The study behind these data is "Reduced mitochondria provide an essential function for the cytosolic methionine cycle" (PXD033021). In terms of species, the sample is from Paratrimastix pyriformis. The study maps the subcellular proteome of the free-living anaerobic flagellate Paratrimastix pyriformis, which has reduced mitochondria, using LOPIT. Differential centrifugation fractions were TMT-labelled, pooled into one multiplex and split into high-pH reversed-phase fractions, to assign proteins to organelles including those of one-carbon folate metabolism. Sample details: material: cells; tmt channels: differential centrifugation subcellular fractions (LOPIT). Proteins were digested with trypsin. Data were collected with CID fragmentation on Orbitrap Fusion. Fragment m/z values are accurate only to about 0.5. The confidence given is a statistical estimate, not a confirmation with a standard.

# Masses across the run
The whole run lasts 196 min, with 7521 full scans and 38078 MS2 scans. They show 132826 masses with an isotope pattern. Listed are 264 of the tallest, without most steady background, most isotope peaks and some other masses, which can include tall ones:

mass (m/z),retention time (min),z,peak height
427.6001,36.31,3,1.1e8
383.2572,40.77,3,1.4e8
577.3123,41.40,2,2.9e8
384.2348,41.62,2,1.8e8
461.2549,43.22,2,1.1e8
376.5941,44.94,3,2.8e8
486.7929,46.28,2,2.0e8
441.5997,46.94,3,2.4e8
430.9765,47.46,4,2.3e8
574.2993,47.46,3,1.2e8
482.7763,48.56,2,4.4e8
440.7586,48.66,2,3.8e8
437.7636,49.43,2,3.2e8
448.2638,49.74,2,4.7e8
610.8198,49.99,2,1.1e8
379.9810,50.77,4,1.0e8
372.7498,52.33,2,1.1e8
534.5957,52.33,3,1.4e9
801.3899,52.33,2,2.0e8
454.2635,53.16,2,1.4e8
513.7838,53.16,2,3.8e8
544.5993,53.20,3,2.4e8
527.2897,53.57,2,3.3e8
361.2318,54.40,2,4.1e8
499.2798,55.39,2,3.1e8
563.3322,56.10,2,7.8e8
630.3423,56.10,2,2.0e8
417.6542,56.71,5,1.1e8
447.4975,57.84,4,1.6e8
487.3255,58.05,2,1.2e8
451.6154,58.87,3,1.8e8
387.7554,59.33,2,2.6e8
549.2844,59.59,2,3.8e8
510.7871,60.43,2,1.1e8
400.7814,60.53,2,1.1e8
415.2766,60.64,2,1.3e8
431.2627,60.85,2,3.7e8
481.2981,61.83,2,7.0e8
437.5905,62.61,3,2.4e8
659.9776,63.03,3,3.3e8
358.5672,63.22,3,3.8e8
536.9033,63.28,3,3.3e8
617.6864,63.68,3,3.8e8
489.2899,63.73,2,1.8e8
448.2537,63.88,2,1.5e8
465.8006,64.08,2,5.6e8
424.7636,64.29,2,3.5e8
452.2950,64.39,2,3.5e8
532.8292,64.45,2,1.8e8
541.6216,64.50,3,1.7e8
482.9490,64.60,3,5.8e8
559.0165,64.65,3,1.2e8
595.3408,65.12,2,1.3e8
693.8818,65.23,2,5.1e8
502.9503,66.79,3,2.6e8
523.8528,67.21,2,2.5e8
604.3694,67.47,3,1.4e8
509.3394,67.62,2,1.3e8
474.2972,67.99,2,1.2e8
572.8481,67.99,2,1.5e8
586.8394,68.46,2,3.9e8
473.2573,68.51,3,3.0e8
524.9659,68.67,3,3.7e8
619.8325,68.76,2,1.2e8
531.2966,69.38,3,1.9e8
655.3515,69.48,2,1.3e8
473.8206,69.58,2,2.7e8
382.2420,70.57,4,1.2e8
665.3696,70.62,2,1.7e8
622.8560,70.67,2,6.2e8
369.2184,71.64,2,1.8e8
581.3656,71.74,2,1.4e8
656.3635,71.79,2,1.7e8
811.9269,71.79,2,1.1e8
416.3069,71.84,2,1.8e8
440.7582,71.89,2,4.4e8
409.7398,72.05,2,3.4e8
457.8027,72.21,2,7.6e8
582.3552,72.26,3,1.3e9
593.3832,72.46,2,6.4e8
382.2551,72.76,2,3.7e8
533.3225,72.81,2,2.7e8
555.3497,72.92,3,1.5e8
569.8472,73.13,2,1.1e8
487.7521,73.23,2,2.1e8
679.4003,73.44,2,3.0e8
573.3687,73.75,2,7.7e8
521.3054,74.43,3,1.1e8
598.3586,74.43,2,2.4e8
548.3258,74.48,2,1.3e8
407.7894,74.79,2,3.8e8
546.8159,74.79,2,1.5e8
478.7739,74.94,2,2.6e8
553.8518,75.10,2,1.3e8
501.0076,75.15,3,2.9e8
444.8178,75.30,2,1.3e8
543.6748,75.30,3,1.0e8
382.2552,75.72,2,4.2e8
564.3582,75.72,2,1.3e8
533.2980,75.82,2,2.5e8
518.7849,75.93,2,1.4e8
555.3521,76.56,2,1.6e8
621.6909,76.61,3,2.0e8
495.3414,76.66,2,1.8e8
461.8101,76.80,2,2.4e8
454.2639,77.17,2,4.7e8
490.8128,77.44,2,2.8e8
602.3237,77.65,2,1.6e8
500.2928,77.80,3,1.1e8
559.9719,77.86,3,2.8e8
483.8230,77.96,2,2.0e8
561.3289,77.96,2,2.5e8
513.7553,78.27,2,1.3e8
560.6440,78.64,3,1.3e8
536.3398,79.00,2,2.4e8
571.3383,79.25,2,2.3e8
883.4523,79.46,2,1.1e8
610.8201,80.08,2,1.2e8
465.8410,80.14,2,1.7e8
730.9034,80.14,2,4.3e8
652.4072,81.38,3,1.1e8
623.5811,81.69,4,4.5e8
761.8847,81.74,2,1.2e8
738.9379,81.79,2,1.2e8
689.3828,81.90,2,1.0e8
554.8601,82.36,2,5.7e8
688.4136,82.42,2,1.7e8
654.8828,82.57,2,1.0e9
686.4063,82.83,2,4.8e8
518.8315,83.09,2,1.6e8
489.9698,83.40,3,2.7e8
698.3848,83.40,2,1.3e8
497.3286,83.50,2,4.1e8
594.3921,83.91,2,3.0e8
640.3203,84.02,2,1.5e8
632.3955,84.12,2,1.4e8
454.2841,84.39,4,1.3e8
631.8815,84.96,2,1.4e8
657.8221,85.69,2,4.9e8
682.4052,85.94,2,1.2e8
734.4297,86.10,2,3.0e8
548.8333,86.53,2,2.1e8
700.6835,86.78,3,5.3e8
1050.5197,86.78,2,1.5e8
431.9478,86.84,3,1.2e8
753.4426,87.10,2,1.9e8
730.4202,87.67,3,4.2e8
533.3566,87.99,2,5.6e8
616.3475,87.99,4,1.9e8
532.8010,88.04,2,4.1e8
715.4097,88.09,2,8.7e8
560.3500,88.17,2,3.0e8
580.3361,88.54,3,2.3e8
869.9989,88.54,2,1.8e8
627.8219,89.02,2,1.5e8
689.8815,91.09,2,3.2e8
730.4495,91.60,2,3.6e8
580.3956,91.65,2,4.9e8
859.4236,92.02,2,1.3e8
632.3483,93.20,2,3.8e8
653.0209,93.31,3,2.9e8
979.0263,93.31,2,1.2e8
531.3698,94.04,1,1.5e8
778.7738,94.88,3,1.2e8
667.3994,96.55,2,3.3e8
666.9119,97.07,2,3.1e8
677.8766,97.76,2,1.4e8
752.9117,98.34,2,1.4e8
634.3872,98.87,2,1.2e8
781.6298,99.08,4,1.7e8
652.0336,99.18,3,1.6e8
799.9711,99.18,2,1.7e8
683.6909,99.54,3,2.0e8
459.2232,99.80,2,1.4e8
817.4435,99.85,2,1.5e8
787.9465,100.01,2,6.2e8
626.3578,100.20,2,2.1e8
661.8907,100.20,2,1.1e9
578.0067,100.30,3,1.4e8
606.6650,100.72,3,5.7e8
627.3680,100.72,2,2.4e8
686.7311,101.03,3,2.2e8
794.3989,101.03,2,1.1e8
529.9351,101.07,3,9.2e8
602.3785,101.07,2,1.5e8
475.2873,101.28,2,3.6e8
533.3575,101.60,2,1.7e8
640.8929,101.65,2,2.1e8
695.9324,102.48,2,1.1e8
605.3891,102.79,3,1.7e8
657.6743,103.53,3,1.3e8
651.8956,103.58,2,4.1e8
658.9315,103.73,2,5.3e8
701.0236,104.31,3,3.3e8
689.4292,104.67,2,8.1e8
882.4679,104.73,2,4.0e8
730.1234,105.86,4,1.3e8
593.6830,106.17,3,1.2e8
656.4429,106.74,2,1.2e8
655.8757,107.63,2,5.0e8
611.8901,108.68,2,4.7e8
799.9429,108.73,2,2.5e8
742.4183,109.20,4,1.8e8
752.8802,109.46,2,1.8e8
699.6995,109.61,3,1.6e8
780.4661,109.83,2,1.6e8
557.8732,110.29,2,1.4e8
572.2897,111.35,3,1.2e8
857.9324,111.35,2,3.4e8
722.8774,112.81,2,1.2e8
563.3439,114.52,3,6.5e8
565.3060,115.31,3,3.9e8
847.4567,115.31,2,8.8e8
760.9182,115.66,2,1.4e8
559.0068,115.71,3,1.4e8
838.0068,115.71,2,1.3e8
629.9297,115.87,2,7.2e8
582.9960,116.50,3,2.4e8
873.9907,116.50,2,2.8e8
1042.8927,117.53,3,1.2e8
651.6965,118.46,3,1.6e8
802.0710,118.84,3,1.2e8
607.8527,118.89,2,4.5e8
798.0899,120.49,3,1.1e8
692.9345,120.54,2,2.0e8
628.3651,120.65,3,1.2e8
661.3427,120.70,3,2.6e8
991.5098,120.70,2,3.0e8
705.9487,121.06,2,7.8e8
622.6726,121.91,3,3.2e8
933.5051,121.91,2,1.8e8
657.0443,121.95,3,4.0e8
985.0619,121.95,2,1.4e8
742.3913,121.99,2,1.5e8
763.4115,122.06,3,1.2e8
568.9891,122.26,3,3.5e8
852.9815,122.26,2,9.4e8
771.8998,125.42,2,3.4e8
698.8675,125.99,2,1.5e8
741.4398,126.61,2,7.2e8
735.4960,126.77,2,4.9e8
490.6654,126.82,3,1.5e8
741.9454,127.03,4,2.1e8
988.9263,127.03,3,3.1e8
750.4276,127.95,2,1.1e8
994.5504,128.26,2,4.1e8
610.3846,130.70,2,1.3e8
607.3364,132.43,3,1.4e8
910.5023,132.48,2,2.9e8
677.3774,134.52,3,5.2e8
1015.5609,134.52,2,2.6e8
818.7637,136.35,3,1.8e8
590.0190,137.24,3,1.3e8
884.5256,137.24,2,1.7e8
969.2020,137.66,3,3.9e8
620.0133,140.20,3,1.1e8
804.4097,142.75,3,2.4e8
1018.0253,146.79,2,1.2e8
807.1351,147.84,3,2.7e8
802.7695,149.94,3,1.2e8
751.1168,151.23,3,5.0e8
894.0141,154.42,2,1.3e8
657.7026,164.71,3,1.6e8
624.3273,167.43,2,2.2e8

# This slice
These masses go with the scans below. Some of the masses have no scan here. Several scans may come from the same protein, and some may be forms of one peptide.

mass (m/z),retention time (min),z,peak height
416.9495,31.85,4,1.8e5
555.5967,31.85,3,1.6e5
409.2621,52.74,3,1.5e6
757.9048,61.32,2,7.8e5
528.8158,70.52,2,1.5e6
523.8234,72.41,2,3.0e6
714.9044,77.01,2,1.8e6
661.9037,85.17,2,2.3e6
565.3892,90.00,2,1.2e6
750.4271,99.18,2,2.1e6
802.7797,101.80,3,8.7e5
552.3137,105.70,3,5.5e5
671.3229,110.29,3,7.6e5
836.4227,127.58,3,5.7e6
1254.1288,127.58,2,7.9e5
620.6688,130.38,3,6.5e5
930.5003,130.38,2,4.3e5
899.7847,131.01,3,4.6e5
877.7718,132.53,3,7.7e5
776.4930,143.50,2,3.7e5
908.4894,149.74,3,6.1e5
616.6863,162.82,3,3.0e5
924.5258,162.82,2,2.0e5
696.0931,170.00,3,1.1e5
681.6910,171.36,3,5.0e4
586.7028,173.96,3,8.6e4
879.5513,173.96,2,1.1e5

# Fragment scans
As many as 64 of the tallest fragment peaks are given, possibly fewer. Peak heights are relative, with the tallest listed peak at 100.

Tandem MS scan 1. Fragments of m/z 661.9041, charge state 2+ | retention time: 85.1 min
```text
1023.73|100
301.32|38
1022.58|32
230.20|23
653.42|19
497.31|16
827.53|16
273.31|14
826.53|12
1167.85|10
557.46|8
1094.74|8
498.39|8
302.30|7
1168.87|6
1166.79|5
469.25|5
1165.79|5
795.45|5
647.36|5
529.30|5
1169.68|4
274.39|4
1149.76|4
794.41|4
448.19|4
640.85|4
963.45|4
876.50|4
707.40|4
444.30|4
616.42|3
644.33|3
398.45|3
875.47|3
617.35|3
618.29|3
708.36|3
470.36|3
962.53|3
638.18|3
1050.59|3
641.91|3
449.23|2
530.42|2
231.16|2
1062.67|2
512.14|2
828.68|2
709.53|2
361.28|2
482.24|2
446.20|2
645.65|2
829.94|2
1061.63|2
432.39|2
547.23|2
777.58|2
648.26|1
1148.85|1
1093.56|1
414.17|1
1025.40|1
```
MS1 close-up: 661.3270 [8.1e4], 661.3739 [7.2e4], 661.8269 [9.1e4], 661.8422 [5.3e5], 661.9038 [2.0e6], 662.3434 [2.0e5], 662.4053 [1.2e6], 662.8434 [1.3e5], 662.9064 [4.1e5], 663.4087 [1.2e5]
Call: (tmt)-APVPLSPAVSR (confidence 99%)
From: UPF0528 protein (PAPYR_4569, A0ABQ8UP72)
Assigned peaks: 273.31 [a1+]; 301.32 [b1+]; 361.28 [y3+]; 469.25 [a3+]; 497.31 [b3+]; 529.30 [y5+]; 616.42 [y6+]; 707.40 [b5+]; 794.41 [b6+]; 826.53 [y8+]; 962.53 [b8+]; 1022.58 [y10+]; 1061.63 [b9+]

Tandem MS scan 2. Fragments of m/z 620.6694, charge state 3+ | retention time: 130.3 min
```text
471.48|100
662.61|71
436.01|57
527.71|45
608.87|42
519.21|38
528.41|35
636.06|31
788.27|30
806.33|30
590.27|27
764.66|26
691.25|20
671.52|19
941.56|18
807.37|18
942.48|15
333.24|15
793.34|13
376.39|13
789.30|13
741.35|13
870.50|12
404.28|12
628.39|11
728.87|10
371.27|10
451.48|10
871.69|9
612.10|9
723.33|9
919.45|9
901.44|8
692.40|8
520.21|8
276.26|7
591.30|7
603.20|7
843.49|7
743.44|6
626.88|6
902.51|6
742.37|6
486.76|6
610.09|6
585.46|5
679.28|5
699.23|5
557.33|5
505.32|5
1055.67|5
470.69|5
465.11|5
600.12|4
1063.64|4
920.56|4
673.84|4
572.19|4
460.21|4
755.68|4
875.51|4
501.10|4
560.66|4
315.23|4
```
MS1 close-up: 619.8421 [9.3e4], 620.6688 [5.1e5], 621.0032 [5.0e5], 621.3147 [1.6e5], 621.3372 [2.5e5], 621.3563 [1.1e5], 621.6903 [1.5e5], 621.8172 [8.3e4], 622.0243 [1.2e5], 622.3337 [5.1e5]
Call: (tmt)-VEVALEALDTADAGTR (confidence 99%)
From: MYND-type domain-containing protein (PAPYR_369, A0ABQ8UVK3)
Assigned peaks: 276.26 [y2+]; 333.24 [y3+]; 371.27 [b5++]; 404.28 [y4+]; 460.21 [y9++]; 471.48 [b7++]; 486.76 [y10-H2O++]; 519.21 [y5+]; 520.21 [y5+ iso1]; 527.71 [b8++]; 557.33 [b3+]; 572.19 [y6-H2O+]; 585.46 [b9++]; 590.27 [y6+]; 591.30 [y6+ iso1]; 626.88 [b10-H2O++]; 628.39 [b4+]; 636.06 [b10++]; 662.61 [b11-H2O++]; 671.52 [b11++]; 691.25 [y7+]; 692.40 [y7+ iso1]; 728.87 [b12++]; 741.35 [b5+]; 742.37 [b5+ iso1]; 764.66 [b13++]; 793.34 [b14++]; 806.33 [y8+]; 807.37 [y8+ iso1]; 843.49 [b15++]; 870.50 [b6+]; 901.44 [y9-H2O+]; 919.45 [y9+]; 920.56 [y9+ iso1]; 941.56 [b7+]

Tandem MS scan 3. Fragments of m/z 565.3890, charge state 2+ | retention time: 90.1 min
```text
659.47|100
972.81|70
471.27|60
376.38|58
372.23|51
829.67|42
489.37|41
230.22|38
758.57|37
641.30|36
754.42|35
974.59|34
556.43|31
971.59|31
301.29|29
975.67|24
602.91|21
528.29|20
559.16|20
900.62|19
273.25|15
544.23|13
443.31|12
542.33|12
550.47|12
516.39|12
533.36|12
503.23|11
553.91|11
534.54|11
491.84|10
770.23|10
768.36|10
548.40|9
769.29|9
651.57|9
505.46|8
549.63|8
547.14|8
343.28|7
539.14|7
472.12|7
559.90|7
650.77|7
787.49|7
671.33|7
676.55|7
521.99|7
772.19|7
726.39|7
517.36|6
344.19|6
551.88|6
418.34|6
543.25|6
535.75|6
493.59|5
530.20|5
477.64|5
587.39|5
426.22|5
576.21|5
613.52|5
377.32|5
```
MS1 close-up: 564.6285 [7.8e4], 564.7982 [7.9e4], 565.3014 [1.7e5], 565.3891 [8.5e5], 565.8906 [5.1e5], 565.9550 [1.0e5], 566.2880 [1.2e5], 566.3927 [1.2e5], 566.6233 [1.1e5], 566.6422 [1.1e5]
Call: (tmt)-AAVGLLK(tmt) (confidence 95%)
From: Vacuolar protein 8 (PAPYR_2405, A0ABQ8UQA5)
Assigned peaks: 273.25 [a1+]; 301.29 [b1+]; 372.23 [b2+]; 376.38 [y1+]; 377.32 [y1+ iso1]; 443.31 [a3+]; 471.27 [b3+]; 472.12 [b3+ iso1]; 489.37 [y2+]; 528.29 [b4+]; 556.43 [precursor-H2O++]; 613.52 [a5+]; 641.30 [b5+]; 659.47 [y4+]; 754.42 [b6+]; 758.57 [y5+]; 829.67 [y6+]

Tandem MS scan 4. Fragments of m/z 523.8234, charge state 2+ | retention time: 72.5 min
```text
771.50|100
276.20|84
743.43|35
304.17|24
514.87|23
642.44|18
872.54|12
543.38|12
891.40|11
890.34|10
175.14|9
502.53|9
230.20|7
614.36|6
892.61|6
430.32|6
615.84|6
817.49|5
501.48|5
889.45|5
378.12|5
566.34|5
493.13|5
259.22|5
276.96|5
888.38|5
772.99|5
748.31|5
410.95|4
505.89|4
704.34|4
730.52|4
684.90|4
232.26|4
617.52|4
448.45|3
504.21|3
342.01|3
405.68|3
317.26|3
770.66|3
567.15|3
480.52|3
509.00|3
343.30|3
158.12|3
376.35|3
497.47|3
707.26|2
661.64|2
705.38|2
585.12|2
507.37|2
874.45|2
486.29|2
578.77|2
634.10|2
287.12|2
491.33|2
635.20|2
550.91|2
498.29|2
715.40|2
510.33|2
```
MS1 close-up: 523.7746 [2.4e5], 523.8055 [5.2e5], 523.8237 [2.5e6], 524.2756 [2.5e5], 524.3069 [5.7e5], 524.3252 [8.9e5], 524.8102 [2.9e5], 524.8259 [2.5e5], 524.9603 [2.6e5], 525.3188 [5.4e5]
Call: (tmt)-SLLVETR (confidence 99%)
From: MYND-type domain-containing protein (PAPYR_369, A0ABQ8UVK3)
Assigned peaks: 158.12 [y1-NH3+]; 175.14 [y1+]; 276.20 [y2+]; 317.26 [b1+]; 430.32 [b2+]; 486.29 [y4-H2O+]; 504.21 [y4+]; 514.87 [precursor-H2O++]; 543.38 [b3+]; 642.44 [b4+]; 730.52 [y6+]; 771.50 [b5+]; 872.54 [b6+]

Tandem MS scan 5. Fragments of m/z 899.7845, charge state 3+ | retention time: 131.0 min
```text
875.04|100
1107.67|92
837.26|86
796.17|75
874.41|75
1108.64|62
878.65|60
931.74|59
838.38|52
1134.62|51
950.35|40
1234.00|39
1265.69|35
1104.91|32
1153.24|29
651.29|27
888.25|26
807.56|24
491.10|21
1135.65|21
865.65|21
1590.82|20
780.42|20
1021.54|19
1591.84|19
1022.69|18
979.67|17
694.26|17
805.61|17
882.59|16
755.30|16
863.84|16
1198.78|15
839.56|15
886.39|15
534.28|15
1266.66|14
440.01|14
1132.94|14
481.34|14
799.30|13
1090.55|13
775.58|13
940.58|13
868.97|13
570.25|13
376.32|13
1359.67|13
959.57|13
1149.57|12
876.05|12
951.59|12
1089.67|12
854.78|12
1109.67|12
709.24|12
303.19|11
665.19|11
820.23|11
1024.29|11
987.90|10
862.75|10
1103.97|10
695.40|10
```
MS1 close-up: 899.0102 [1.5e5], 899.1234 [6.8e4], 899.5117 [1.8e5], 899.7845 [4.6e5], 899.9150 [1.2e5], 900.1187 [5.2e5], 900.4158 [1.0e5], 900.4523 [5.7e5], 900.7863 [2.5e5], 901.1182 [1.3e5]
Call: (tmt)-TLSYLATQPAC(cam)LQALGEC(cam)GMAGR (confidence 99%)
From: Vacuolar protein 8 (PAPYR_2405, A0ABQ8UQA5)
Assigned peaks: 303.19 [y3+]; 440.01 [b6++]; 491.10 [y5+]; 651.29 [y6+]; 694.26 [b4+]; 695.40 [b4+ iso1]; 780.42 [y7+]; 796.17 [y15++]; 807.56 [b5+]; 837.26 [y8+]; 838.38 [y8+ iso1]; 865.65 [b14-H2O++]; 874.41 [b14++]; 878.65 [b6+]; 950.35 [y9+]; 959.57 [b16++]; 979.67 [b7+]; 1021.54 [y10+]; 1024.29 [b17++]; 1089.67 [b8-H2O+]; 1090.55 [b8-NH3+]; 1103.97 [b18++]; 1107.67 [b8+]; 1108.64 [b8+ iso1]; 1132.94 [b19++]; 1149.57 [y11+]; 1234.00 [b21++]; 1590.82 [y15+]; 1591.84 [y15+ iso1]

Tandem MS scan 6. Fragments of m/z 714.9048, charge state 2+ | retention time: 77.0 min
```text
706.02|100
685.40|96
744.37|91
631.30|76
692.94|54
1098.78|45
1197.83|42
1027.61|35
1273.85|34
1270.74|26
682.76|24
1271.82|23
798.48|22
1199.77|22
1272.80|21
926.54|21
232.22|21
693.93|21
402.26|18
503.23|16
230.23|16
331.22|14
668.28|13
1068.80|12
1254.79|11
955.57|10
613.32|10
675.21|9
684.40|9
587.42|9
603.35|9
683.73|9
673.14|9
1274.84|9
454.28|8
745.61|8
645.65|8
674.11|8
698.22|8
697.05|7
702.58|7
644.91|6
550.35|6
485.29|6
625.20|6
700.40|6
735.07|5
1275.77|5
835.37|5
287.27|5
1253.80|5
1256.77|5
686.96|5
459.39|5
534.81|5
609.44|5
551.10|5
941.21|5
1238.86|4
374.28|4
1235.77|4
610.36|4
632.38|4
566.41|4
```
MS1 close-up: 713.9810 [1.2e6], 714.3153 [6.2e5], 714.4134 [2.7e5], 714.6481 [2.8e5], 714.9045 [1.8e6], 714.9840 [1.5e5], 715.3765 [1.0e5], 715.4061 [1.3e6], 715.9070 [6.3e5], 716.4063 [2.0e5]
Call: no reliable match

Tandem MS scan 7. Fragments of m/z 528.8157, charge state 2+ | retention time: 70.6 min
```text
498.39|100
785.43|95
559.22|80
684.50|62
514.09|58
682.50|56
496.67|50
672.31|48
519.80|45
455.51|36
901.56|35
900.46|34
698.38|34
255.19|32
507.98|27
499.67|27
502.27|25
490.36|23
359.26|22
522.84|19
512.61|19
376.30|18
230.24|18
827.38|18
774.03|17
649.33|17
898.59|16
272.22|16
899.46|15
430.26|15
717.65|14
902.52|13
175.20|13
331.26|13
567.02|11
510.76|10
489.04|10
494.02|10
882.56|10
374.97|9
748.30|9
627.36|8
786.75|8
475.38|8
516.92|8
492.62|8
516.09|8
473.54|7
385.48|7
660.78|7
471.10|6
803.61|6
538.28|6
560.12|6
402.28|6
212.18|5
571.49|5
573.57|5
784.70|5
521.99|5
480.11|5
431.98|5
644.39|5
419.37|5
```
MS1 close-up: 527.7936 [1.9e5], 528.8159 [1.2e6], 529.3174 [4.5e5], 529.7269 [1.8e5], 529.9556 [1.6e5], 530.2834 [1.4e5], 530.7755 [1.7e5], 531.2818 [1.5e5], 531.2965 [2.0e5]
Call: (tmt)-EAEILPR (confidence 99%)
From: UPF0528 protein (PAPYR_4569, A0ABQ8UP72)
Assigned peaks: 175.20 [y1+]; 272.22 [y2+]; 331.26 [a1+]; 359.26 [b1+]; 402.28 [a2+]; 430.26 [b2+]; 498.39 [y4+]; 519.80 [precursor-H2O++]; 559.22 [b3+]; 560.12 [b3+ iso1]; 627.36 [y5+]; 644.39 [a4+]; 672.31 [b4+]; 698.38 [y6+]; 785.43 [b5+]; 882.56 [b6+]

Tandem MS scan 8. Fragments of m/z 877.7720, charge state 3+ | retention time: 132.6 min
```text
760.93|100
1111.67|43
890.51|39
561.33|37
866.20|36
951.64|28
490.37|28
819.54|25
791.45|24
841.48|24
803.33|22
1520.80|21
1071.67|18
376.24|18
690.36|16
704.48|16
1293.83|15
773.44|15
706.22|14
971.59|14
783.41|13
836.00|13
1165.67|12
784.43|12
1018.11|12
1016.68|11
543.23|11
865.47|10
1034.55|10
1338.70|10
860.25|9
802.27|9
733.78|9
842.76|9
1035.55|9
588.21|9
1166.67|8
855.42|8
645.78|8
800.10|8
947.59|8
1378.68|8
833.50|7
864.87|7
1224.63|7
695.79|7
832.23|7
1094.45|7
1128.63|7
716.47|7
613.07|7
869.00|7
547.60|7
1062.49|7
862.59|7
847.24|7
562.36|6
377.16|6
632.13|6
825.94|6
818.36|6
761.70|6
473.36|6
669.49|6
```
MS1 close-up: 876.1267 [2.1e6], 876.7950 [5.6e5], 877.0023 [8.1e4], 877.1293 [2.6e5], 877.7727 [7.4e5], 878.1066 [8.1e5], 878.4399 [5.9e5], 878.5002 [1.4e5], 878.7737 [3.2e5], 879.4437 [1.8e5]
Call: (tmt)-ALEYLAGSMQNLC(cam)C(cam)TEANK(tmt) (confidence 99%)
From: Protein kinase domain-containing protein (PAPYR_4618, A0ABQ8UJD5)
Assigned peaks: 376.24 [y1+]; 377.16 [y1+ iso1]; 473.36 [y2-NH3+]; 490.37 [y2+]; 543.23 [b3+ or y3-H2O+]; 561.33 [y3+]; 562.36 [y3+ iso1]; 690.36 [y4+]; 704.48 [b11++]; 733.78 [y10++]; 760.93 [b12++]; 773.44 [y5-H2O+]; 791.45 [y5+]; 819.54 [b5+]; 842.76 [y12++]; 890.51 [b6+]; 947.59 [b7+]; 971.59 [b15++]; 1034.55 [b8+]; 1062.49 [b17-H2O++]; 1071.67 [b17++]; 1094.45 [y7-NH3+]; 1111.67 [y7+]; 1128.63 [b18++]; 1165.67 [b9+]; 1166.67 [b9+ iso1]; 1224.63 [y8+]; 1338.70 [y9+]; 1520.80 [b12+]

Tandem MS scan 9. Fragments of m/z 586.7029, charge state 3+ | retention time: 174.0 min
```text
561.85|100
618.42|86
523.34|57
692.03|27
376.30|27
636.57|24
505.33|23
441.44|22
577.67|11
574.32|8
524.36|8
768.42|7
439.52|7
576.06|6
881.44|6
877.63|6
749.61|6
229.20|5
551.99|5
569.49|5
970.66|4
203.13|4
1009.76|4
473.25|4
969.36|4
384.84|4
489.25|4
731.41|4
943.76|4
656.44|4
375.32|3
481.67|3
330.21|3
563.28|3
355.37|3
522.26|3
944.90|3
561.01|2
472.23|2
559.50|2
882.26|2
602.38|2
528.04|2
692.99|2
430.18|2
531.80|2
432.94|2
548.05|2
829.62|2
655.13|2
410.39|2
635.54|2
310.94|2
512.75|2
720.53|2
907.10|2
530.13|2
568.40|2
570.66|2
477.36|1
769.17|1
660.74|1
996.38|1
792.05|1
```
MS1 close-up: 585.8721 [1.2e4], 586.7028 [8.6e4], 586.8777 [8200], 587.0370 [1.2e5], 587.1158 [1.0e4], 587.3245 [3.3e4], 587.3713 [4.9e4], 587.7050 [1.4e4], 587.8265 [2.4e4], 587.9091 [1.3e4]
Call: (tmt)-DVPNLIQILFK(tmt) (confidence 99%)
From: Protein kinase domain-containing protein (PAPYR_4618, A0ABQ8UJD5)
Assigned peaks: 376.30 [y1+]; 384.84 [b5++]; 439.52 [y5++]; 441.44 [b6++]; 505.33 [b7++ or y2-H2O+]; 523.34 [y2+]; 524.36 [y2+ iso1]; 561.85 [b8++]; 618.42 [b9++ or y3-H2O+]; 636.57 [y3+]; 692.03 [b10++]; 749.61 [y4+]; 768.42 [b5+]; 877.63 [y5+]; 881.44 [b6+]; 882.26 [b6+ iso1]; 1009.76 [b7+]

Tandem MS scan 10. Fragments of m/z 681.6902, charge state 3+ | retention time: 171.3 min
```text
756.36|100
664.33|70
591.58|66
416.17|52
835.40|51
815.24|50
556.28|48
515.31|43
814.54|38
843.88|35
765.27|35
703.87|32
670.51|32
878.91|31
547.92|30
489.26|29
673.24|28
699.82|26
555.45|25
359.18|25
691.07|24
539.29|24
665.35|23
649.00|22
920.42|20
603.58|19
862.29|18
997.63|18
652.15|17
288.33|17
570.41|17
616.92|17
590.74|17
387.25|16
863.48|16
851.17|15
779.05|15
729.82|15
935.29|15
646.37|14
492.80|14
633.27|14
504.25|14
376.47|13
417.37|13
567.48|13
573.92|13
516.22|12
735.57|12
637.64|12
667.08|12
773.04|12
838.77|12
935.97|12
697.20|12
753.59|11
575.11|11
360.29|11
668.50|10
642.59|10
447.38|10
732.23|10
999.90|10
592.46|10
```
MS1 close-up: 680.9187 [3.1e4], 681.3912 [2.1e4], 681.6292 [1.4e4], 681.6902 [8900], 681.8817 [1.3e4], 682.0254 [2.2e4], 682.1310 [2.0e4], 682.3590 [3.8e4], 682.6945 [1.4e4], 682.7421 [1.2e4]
Call: (tmt)-AWAYEFLADTMVGAIR (confidence 90%)
From: MYND-type domain-containing protein (PAPYR_369, A0ABQ8UVK3)
Assigned peaks: 288.33 [y2+]; 359.18 [y3+]; 416.17 [y4+]; 417.37 [y4+ iso1]; 515.31 [y5+]; 516.22 [y5+ iso1]; 591.58 [b8++]; 646.37 [y6+]; 649.00 [b9++]; 765.27 [b11++]; 779.05 [y14++]; 814.54 [b12++]; 862.29 [y8+]; 878.91 [b14++]; 997.63 [b6+]

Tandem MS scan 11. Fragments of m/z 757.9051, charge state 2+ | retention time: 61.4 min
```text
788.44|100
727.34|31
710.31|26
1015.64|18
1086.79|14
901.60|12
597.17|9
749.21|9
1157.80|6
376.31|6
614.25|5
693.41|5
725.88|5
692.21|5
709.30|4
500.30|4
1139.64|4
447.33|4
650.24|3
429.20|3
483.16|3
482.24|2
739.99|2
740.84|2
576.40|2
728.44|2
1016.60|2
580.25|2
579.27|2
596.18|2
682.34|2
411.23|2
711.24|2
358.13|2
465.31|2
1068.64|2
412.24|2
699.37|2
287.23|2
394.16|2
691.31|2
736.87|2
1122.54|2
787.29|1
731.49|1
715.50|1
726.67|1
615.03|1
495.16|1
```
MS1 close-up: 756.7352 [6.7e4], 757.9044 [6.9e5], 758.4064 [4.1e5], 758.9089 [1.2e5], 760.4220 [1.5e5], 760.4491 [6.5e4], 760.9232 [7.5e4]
Call: TNAAAANLPDEAK(tmt) (confidence 99%)
From: Vesicle transport v-snare protein (PAPYR_6499, A0ABQ8UFC2)
Assigned peaks: 287.23 [b3+]; 376.31 [y1+]; 411.23 [b5-H2O+]; 429.20 [b5+]; 447.33 [y2+]; 482.24 [b6-H2O+]; 483.16 [b6-NH3+]; 500.30 [b6+]; 576.40 [y3+]; 579.27 [y9++]; 597.17 [b7-NH3+]; 614.25 [b7+]; 710.31 [b8-NH3+]; 711.24 [b8-NH3+ iso1]; 727.34 [b8+]; 728.44 [b8+ iso1]; 749.21 [precursor-H2O++]; 788.44 [y5+]; 901.60 [y6+]; 1015.64 [y7+]; 1016.60 [y7+ iso1]; 1086.79 [y8+]; 1157.80 [y9+]

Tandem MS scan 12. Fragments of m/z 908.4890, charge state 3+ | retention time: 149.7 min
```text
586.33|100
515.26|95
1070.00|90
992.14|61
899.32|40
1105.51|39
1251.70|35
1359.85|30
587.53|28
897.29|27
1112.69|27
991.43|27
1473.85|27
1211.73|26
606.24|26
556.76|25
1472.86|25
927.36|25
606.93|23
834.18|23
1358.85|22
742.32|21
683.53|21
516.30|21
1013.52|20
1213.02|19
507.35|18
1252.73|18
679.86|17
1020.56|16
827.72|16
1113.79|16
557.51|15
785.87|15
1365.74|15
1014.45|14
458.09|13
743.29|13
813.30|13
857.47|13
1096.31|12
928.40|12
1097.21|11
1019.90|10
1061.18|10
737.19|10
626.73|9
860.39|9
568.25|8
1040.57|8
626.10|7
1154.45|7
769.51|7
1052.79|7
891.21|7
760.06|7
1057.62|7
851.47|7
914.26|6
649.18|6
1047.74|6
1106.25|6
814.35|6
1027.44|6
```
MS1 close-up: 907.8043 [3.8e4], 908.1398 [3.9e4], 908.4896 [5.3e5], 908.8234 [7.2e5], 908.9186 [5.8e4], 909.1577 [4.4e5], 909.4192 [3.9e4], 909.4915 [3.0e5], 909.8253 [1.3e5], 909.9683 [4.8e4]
Call: (tmt)-AAELGWGVVVFNPNLNAGVAPGGER (confidence 99%)
From: UPF0528 protein (PAPYR_4569, A0ABQ8UP72)
Assigned peaks: 515.26 [y5+]; 516.30 [y5+ iso1]; 586.33 [y6+]; 587.53 [y6+ iso1]; 626.73 [y13++]; 683.53 [y14++]; 737.19 [b12++]; 742.32 [y8+]; 743.29 [y8+ iso1]; 857.47 [b6+]; 899.32 [b15++]; 927.36 [y10+]; 928.40 [y10+ iso1]; 991.43 [b17++]; 1013.52 [b8+]; 1014.45 [b8+ iso1]; 1040.57 [y11+]; 1070.00 [b19++]; 1096.31 [b20-H2O++]; 1105.51 [b20++]; 1112.69 [b9+]; 1113.79 [b9+ iso1]; 1211.73 [b10+]; 1251.70 [y13+]; 1252.73 [y13+ iso1]; 1358.85 [b11+]; 1365.74 [y14+]; 1472.86 [b12+]; 1473.85 [b12+ iso1]

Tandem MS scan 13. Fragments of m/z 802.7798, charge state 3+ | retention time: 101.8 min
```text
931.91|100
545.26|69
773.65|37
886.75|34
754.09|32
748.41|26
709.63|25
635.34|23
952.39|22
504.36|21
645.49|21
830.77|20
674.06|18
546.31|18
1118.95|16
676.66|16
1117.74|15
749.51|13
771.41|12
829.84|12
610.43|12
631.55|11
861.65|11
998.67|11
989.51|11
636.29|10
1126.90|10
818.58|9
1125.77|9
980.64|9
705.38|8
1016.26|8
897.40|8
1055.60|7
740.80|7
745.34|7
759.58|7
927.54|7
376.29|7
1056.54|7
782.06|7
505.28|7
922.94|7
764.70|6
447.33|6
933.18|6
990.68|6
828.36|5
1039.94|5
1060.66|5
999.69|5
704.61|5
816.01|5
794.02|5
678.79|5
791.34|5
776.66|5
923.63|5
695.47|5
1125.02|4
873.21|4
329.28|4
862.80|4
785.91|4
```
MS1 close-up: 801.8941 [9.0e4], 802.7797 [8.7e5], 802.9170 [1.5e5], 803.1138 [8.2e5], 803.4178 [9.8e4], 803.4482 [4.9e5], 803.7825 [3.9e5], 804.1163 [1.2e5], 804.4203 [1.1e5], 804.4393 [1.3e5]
Call: (tmt)-VTDPEGVAGPHGAQILMGAK(tmt) (confidence 99%)
From: Vacuolar protein 8 (PAPYR_2405, A0ABQ8UQA5)
Assigned peaks: 329.28 [b1+]; 376.29 [y1+]; 447.33 [y2+]; 504.36 [y3+]; 505.28 [y3+ iso1]; 545.26 [b3+]; 546.31 [b3+ iso1]; 635.34 [y4+]; 636.29 [y4+ iso1]; 645.49 [b11++]; 674.06 [b12++]; 676.66 [y11++]; 709.63 [b13++]; 748.41 [y5+]; 749.51 [y5+ iso1]; 771.41 [b5+]; 773.65 [b14++]; 818.58 [y15++]; 828.36 [b6+]; 829.84 [b15++]; 861.65 [y6+]; 862.80 [y6+ iso1]; 886.75 [b16++]; 927.54 [b7+]; 931.91 [y17++]; 952.39 [b17++]; 989.51 [y7+]; 990.68 [y7+ iso1]; 998.67 [b8+]; 999.69 [b8+ iso1]; 1016.26 [b19++]; 1055.60 [b9+]; 1060.66 [y8+]; 1117.74 [y9+]

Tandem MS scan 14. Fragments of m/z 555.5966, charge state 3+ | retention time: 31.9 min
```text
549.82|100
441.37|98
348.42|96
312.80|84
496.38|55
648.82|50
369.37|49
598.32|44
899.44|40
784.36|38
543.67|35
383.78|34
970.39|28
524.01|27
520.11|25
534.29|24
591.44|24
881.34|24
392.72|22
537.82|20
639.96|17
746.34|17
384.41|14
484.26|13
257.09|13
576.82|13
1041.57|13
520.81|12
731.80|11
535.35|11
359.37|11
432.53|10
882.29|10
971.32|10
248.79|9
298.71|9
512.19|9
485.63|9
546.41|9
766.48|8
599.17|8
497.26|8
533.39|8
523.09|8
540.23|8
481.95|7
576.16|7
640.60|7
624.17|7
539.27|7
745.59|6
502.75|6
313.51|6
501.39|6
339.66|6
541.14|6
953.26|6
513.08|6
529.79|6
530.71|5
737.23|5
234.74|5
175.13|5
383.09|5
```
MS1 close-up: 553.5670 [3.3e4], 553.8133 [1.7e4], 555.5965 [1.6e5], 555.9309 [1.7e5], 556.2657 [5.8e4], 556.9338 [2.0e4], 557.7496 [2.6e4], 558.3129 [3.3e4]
Call: (tmt)-EHQAADWNDGHR (confidence 99%)
From: MYND-type domain-containing protein (PAPYR_369, A0ABQ8UVK3)
Assigned peaks: 175.13 [y1+]; 248.79 [b2++]; 312.80 [b3++]; 348.42 [b4++]; 359.37 [b1+]; 369.37 [y3+]; 383.78 [b5++]; 392.72 [y6++]; 441.37 [b6++]; 484.26 [y4+]; 485.63 [y8++]; 496.38 [b2+]; 497.26 [b2+ iso1]; 534.29 [b7++]; 549.82 [precursor-H2O+++]; 591.44 [b8++]; 598.32 [y5+]; 599.17 [y5+ iso1]; 639.96 [b9-H2O++]; 648.82 [b9++]; 766.48 [b5+]; 784.36 [y6+]; 881.34 [b6+ or y7-H2O+]; 899.44 [y7+]; 970.39 [y8+]; 971.32 [y8+ iso1]; 1041.57 [y9+]

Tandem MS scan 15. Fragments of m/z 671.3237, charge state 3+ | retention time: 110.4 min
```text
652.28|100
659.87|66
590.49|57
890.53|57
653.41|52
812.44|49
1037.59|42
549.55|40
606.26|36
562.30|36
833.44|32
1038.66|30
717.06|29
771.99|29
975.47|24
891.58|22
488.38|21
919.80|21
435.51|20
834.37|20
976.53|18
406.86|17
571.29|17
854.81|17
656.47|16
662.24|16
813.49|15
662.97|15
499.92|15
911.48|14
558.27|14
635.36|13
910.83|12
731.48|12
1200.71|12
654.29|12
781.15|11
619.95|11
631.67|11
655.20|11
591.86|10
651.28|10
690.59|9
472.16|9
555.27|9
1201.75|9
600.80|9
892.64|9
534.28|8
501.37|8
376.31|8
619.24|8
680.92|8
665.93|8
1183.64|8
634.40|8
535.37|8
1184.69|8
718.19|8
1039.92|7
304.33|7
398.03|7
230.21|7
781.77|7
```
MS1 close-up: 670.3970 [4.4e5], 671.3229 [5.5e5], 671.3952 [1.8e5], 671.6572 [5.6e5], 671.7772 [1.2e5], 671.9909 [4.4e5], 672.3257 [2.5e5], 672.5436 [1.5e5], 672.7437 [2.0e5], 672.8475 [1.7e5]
Call: (tmt)-LEVFDGFYC(cam)PNHER (confidence 99%)
From: Uncharacterized protein (PAPYR_8162, A0ABQ8UBC9)
Assigned peaks: 304.33 [y2+]; 406.86 [y6++]; 472.16 [b2+]; 488.38 [y7++]; 555.27 [y4+]; 571.29 [b3+]; 590.49 [y9++]; 591.86 [b8-H2O++]; 600.80 [b8++]; 634.40 [y5-H2O+]; 635.36 [y5-NH3+]; 652.28 [y5+]; 653.41 [y5+ iso1]; 680.92 [b9++]; 812.44 [y6+]; 813.49 [y6+ iso1]; 833.44 [b5+]; 834.37 [b5+ iso1]; 854.81 [b12++]; 890.53 [b6+]; 891.58 [b6+ iso1]; 919.80 [b13++]; 975.47 [y7+]; 976.53 [y7+ iso1]; 1037.59 [b7+]; 1038.66 [b7+ iso1]; 1200.71 [b8+]; 1201.75 [b8+ iso1]

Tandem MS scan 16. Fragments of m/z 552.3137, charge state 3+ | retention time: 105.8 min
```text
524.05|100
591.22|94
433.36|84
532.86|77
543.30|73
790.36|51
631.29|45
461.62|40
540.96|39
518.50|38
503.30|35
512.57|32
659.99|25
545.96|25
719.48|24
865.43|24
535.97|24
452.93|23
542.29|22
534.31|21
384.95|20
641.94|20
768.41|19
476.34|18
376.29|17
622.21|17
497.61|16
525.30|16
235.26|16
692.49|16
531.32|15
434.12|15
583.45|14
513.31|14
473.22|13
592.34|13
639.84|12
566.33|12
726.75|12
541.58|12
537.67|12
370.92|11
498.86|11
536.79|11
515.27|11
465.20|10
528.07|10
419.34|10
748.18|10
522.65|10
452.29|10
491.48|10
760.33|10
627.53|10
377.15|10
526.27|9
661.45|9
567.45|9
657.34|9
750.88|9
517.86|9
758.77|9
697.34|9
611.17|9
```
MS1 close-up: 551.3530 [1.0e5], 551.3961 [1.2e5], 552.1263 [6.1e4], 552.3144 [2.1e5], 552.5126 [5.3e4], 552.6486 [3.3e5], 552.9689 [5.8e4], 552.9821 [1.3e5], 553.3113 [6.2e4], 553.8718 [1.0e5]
Call: (tmt)-FVDQAPHLVRPF (confidence 99%)
From: Protein kinase domain-containing protein (PAPYR_4618, A0ABQ8UJD5)
Assigned peaks: 384.95 [y6++]; 419.34 [y3+]; 433.36 [y7++]; 476.34 [b2+]; 512.57 [b7++]; 518.50 [y4+]; 532.86 [y9++]; 591.22 [b3+]; 592.34 [b3+ iso1]; 631.29 [y5+]; 639.84 [y11++]; 719.48 [b4+]; 768.41 [y6+]; 790.36 [b5+]; 865.43 [y7+]

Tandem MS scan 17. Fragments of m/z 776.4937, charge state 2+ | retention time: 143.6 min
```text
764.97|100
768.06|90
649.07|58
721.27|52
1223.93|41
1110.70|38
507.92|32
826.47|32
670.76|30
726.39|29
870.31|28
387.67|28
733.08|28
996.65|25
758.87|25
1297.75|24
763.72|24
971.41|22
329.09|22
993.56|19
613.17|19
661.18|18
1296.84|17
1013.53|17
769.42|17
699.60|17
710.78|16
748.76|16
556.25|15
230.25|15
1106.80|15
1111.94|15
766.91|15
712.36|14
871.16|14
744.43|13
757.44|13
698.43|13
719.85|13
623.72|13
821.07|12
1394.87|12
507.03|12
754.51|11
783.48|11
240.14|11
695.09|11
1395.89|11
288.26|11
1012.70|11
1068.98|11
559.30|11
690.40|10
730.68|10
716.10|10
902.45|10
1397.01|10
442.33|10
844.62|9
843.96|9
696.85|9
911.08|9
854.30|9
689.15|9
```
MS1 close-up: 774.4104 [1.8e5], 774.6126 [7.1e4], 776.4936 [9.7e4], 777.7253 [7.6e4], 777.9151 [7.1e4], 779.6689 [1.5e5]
Call: (tmt)-VLNGLGPILGTLR (confidence 99%)
From: Vacuolar protein 8 (PAPYR_2405, A0ABQ8UQA5)
Assigned peaks: 288.26 [y2+]; 329.09 [b1+]; 442.33 [b2+]; 556.25 [b3+]; 559.30 [y5+]; 613.17 [b4+]; 698.43 [a5+]; 726.39 [b5+]; 769.42 [y7+]; 783.48 [b6+]; 826.47 [y8+]; 993.56 [b8+]; 996.65 [y10+]; 1106.80 [b9+]; 1110.70 [y11+]; 1223.93 [y12+]

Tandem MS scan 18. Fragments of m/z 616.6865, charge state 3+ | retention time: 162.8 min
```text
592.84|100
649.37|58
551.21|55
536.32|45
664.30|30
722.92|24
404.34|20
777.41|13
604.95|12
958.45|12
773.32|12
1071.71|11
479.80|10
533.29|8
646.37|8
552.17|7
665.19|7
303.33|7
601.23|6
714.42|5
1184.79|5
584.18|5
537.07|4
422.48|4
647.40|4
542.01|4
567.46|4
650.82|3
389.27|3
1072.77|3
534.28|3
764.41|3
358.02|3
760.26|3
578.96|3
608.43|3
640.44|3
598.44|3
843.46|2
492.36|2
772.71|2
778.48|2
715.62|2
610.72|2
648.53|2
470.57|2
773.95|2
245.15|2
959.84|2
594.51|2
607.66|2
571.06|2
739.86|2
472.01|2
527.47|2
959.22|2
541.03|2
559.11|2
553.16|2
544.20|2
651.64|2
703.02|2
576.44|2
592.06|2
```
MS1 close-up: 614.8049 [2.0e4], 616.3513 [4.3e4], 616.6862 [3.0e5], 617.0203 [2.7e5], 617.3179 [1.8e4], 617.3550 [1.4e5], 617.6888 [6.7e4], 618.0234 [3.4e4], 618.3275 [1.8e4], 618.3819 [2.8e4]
Call: (tmt)-NSGLLEDLILFTQR (confidence 99%)
From: Vacuolar protein 8 (PAPYR_2405, A0ABQ8UQA5)
Assigned peaks: 303.33 [y2+]; 389.27 [y6++]; 404.34 [y3+]; 479.80 [b7++]; 533.29 [y4-H2O+]; 536.32 [b8++]; 551.21 [y4+]; 552.17 [y4+ iso1]; 592.84 [b9++]; 601.23 [b4+]; 640.44 [b10-H2O++]; 646.37 [y5-H2O+]; 649.37 [b10++]; 664.30 [y5+]; 665.19 [y5+ iso1]; 714.42 [b5+]; 722.92 [b11++]; 764.41 [b12-H2O++]; 773.32 [b12++]; 777.41 [y6+]; 778.48 [y6+ iso1]; 843.46 [b6+]; 958.45 [b7+]; 1071.71 [b8+]; 1072.77 [b8+ iso1]; 1184.79 [b9+]

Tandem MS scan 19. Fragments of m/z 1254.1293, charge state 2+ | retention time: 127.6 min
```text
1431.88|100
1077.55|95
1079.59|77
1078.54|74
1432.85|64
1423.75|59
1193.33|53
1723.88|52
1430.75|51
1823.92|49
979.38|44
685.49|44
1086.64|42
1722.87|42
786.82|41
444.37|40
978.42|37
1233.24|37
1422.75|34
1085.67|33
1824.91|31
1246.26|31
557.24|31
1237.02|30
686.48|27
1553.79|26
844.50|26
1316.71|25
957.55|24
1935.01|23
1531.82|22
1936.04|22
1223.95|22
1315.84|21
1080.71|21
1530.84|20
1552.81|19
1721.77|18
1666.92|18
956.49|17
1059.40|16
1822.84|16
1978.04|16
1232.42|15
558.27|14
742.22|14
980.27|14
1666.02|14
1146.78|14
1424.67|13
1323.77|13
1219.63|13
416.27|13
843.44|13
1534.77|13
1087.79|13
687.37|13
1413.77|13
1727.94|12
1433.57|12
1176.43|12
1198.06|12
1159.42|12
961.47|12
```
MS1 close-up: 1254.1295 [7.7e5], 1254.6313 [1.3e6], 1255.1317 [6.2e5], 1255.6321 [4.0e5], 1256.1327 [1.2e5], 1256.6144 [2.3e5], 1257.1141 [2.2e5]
Call: (tmt)-DVLQTGLETEDVGASTMGELGR (confidence 90%)
From: Vesicle transport v-snare protein (PAPYR_6499, A0ABQ8UFC2)
Assigned peaks: 416.27 [a2+]; 444.37 [b2+]; 685.49 [b4+]; 843.44 [b6+]; 956.49 [b7+]; 961.47 [y10-NH3+]; 978.42 [y10+]; 1077.55 [y11+]; 1078.54 [y11+ iso1]; 1085.67 [b8+]; 1315.84 [b10+]; 1413.77 [b11-NH3+]; 1422.75 [y14+]; 1430.75 [b11+]; 1534.77 [y15-NH3+]; 1721.77 [y17+]; 1727.94 [b15-NH3+]; 1822.84 [y18+]

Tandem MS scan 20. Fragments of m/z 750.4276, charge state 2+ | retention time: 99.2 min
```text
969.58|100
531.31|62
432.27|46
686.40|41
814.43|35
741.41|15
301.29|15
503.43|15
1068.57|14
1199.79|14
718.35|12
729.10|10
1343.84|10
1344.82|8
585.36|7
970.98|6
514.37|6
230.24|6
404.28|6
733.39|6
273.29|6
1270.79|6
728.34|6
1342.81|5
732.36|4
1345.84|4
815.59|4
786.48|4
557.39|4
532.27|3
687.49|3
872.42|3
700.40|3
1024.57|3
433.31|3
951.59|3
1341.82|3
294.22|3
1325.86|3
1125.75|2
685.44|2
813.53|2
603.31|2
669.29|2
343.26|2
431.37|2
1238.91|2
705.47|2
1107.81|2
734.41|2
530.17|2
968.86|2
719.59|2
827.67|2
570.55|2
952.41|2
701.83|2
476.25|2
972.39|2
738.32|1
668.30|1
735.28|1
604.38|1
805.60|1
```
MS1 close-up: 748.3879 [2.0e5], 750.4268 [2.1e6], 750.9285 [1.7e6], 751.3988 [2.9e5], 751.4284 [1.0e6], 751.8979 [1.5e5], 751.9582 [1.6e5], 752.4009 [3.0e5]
Call: (tmt)-AMVPGEPLTISR (confidence 99%)
From: MYND-type domain-containing protein (PAPYR_369, A0ABQ8UVK3)
Assigned peaks: 273.29 [a1+]; 301.29 [b1+]; 404.28 [a2+]; 432.27 [b2+]; 433.31 [b2+ iso1]; 476.25 [y4+]; 503.43 [a3+]; 531.31 [b3+]; 532.27 [b3+ iso1]; 685.44 [b5+]; 686.40 [y6+]; 687.49 [y6+ iso1]; 741.41 [precursor-H2O++]; 786.48 [a6+]; 814.43 [b6+]; 872.42 [y8+]; 951.59 [y9-H2O+]; 952.41 [y9-H2O+ iso1]; 969.58 [y9+]; 1024.57 [b8+]; 1068.57 [y10+]; 1125.75 [b9+]; 1199.79 [y11+]; 1325.86 [b11+]

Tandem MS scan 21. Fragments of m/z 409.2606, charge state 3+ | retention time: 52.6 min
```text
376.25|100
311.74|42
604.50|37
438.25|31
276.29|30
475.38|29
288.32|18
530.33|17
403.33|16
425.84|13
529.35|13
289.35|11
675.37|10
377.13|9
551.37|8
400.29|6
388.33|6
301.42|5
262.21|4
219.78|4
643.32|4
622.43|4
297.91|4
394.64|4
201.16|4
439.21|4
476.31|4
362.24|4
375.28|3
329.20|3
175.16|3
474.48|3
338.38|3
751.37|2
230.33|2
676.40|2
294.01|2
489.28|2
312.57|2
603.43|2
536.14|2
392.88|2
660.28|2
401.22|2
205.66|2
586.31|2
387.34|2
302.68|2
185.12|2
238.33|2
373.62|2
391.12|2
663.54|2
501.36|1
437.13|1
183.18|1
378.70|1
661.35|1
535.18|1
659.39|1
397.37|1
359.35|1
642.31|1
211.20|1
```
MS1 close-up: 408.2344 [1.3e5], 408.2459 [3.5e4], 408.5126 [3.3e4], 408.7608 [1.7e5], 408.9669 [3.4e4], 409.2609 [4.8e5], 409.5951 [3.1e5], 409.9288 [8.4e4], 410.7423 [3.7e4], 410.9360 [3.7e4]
Call: (tmt)-AHLAEVK(tmt) (confidence 99%)
From: Vacuolar protein 8 (PAPYR_2405, A0ABQ8UQA5)
Assigned peaks: 219.78 [b2++]; 276.29 [b3++]; 311.74 [b4++]; 338.38 [y4++]; 376.25 [y1+]; 377.13 [y1+ iso1]; 403.33 [precursor-H2O+++]; 425.84 [b6++]; 438.25 [b2+]; 439.21 [b2+ iso1]; 475.38 [y2+]; 476.31 [y2+ iso1]; 551.37 [b3+]; 604.50 [y3+]; 622.43 [b4+]; 675.37 [y4+]; 676.40 [y4+ iso1]; 751.37 [b5+]

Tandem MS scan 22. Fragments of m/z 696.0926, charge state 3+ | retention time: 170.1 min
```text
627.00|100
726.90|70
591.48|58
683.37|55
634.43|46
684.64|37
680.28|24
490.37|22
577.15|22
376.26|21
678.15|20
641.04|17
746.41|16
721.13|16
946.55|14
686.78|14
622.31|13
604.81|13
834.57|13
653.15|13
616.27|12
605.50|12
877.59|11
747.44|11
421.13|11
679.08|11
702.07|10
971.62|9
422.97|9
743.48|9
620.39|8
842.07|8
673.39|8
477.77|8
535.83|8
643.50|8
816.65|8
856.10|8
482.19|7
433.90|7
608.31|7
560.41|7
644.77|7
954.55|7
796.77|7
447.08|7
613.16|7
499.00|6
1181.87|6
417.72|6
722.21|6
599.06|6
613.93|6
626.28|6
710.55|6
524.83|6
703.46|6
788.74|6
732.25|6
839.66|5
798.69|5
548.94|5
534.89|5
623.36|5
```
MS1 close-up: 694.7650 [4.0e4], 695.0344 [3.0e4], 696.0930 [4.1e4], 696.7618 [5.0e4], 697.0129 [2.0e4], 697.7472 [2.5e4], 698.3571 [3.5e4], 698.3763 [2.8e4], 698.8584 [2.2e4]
Call: (tmt)-TGALGVLINLALSGSNK(tmt) (confidence 99%)
From: Vacuolar protein 8 (PAPYR_2405, A0ABQ8UQA5)
Assigned peaks: 376.26 [y1+]; 417.72 [y6++]; 490.37 [y2+]; 534.89 [b9++]; 560.41 [y3-NH3+]; 577.15 [y3+]; 591.48 [b10++]; 627.00 [b11++]; 634.43 [y4+]; 680.28 [y11++]; 683.37 [b12++]; 703.46 [y5-H2O+]; 710.55 [b6-H2O+]; 726.90 [b13++]; 834.57 [y6+]; 856.10 [b16++]; 954.55 [b8+]; 1181.87 [b10+]

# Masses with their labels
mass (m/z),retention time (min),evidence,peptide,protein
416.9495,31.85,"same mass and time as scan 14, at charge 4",(tmt)-EHQAADWNDGHR,MYND-type domain-containing protein (A0ABQ8UVK3)
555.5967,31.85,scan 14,(tmt)-EHQAADWNDGHR,MYND-type domain-containing protein (A0ABQ8UVK3)
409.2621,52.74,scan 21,(tmt)-AHLAEVK(tmt),Vacuolar protein 8 (A0ABQ8UQA5)
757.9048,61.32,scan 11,TNAAAANLPDEAK(tmt),Vesicle transport v-snare protein (A0ABQ8UFC2)
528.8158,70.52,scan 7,(tmt)-EAEILPR,UPF0528 protein (A0ABQ8UP72)
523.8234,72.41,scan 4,(tmt)-SLLVETR,MYND-type domain-containing protein (A0ABQ8UVK3)
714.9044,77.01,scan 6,unknown,-
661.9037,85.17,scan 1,(tmt)-APVPLSPAVSR,UPF0528 protein (A0ABQ8UP72)
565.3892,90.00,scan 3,(tmt)-AAVGLLK(tmt),Vacuolar protein 8 (A0ABQ8UQA5)
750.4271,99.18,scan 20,(tmt)-AMVPGEPLTISR,MYND-type domain-containing protein (A0ABQ8UVK3)
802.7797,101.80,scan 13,(tmt)-VTDPEGVAGPHGAQILMGAK(tmt),Vacuolar protein 8 (A0ABQ8UQA5)
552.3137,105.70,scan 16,(tmt)-FVDQAPHLVRPF,Protein kinase domain-containing protein (A0ABQ8UJD5)
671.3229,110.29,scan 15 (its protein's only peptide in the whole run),(tmt)-LEVFDGFYC(cam)PNHER,Uncharacterized protein (A0ABQ8UBC9) (rests on one peptide)
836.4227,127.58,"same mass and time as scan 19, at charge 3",(tmt)-DVLQTGLETEDVGASTMGELGR,Vesicle transport v-snare protein (A0ABQ8UFC2)
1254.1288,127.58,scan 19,(tmt)-DVLQTGLETEDVGASTMGELGR,Vesicle transport v-snare protein (A0ABQ8UFC2)
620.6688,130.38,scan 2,(tmt)-VEVALEALDTADAGTR,MYND-type domain-containing protein (A0ABQ8UVK3)
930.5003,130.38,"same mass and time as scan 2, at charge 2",(tmt)-VEVALEALDTADAGTR,MYND-type domain-containing protein (A0ABQ8UVK3)
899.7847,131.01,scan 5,(tmt)-TLSYLATQPAC(cam)LQALGEC(cam)GMAGR,Vacuolar protein 8 (A0ABQ8UQA5)
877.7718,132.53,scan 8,(tmt)-ALEYLAGSMQNLC(cam)C(cam)TEANK(tmt),Protein kinase domain-containing protein (A0ABQ8UJD5)
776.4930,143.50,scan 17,(tmt)-VLNGLGPILGTLR,Vacuolar protein 8 (A0ABQ8UQA5)
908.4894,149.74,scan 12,(tmt)-AAELGWGVVVFNPNLNAGVAPGGER,UPF0528 protein (A0ABQ8UP72)
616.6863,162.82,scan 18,(tmt)-NSGLLEDLILFTQR,Vacuolar protein 8 (A0ABQ8UQA5)
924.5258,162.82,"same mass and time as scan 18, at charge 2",(tmt)-NSGLLEDLILFTQR,Vacuolar protein 8 (A0ABQ8UQA5)
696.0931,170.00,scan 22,(tmt)-TGALGVLINLALSGSNK(tmt),Vacuolar protein 8 (A0ABQ8UQA5)
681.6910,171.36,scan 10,(tmt)-AWAYEFLADTMVGAIR,MYND-type domain-containing protein (A0ABQ8UVK3)
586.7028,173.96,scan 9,(tmt)-DVPNLIQILFK(tmt),Protein kinase domain-containing protein (A0ABQ8UJD5)
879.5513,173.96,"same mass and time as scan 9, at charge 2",(tmt)-DVPNLIQILFK(tmt),Protein kinase domain-containing protein (A0ABQ8UJD5)

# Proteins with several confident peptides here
- Scans 1, 7 and 12: 3 peptides of UPF0528 protein (PAPYR_4569, A0ABQ8UP72). These scans cover residues 118-142, 193-199 and 235-245 of its 319 residues.
- Scans 2, 4, 10, 14 and 20: 5 peptides of MYND-type domain-containing protein (PAPYR_369, A0ABQ8UVK3). These scans cover residues 40-51, 58-64, 258-269, 440-455 and 522-537 of its 643 residues.
- Scans 3, 5, 13, 17, 18, 21 and 22: 7 peptides of Vacuolar protein 8 (PAPYR_2405, A0ABQ8UQA5). These scans cover residues 2762-2768, 3171-3177, 3232-3244, 3341-3363, 4067-4083, 4244-4263 and 4333-4346 of its 4394 residues.
- Scans 8, 9 and 16: 3 peptides of Protein kinase domain-containing protein (PAPYR_4618, A0ABQ8UJD5). These scans cover residues 2844-2855, 3244-3254 and 3838-3856 of its 3958 residues.
- Scans 11 and 19: 2 peptides of Vesicle transport v-snare protein (PAPYR_6499, A0ABQ8UFC2). These scans cover residues 86-98 and 140-161 of its 263 residues.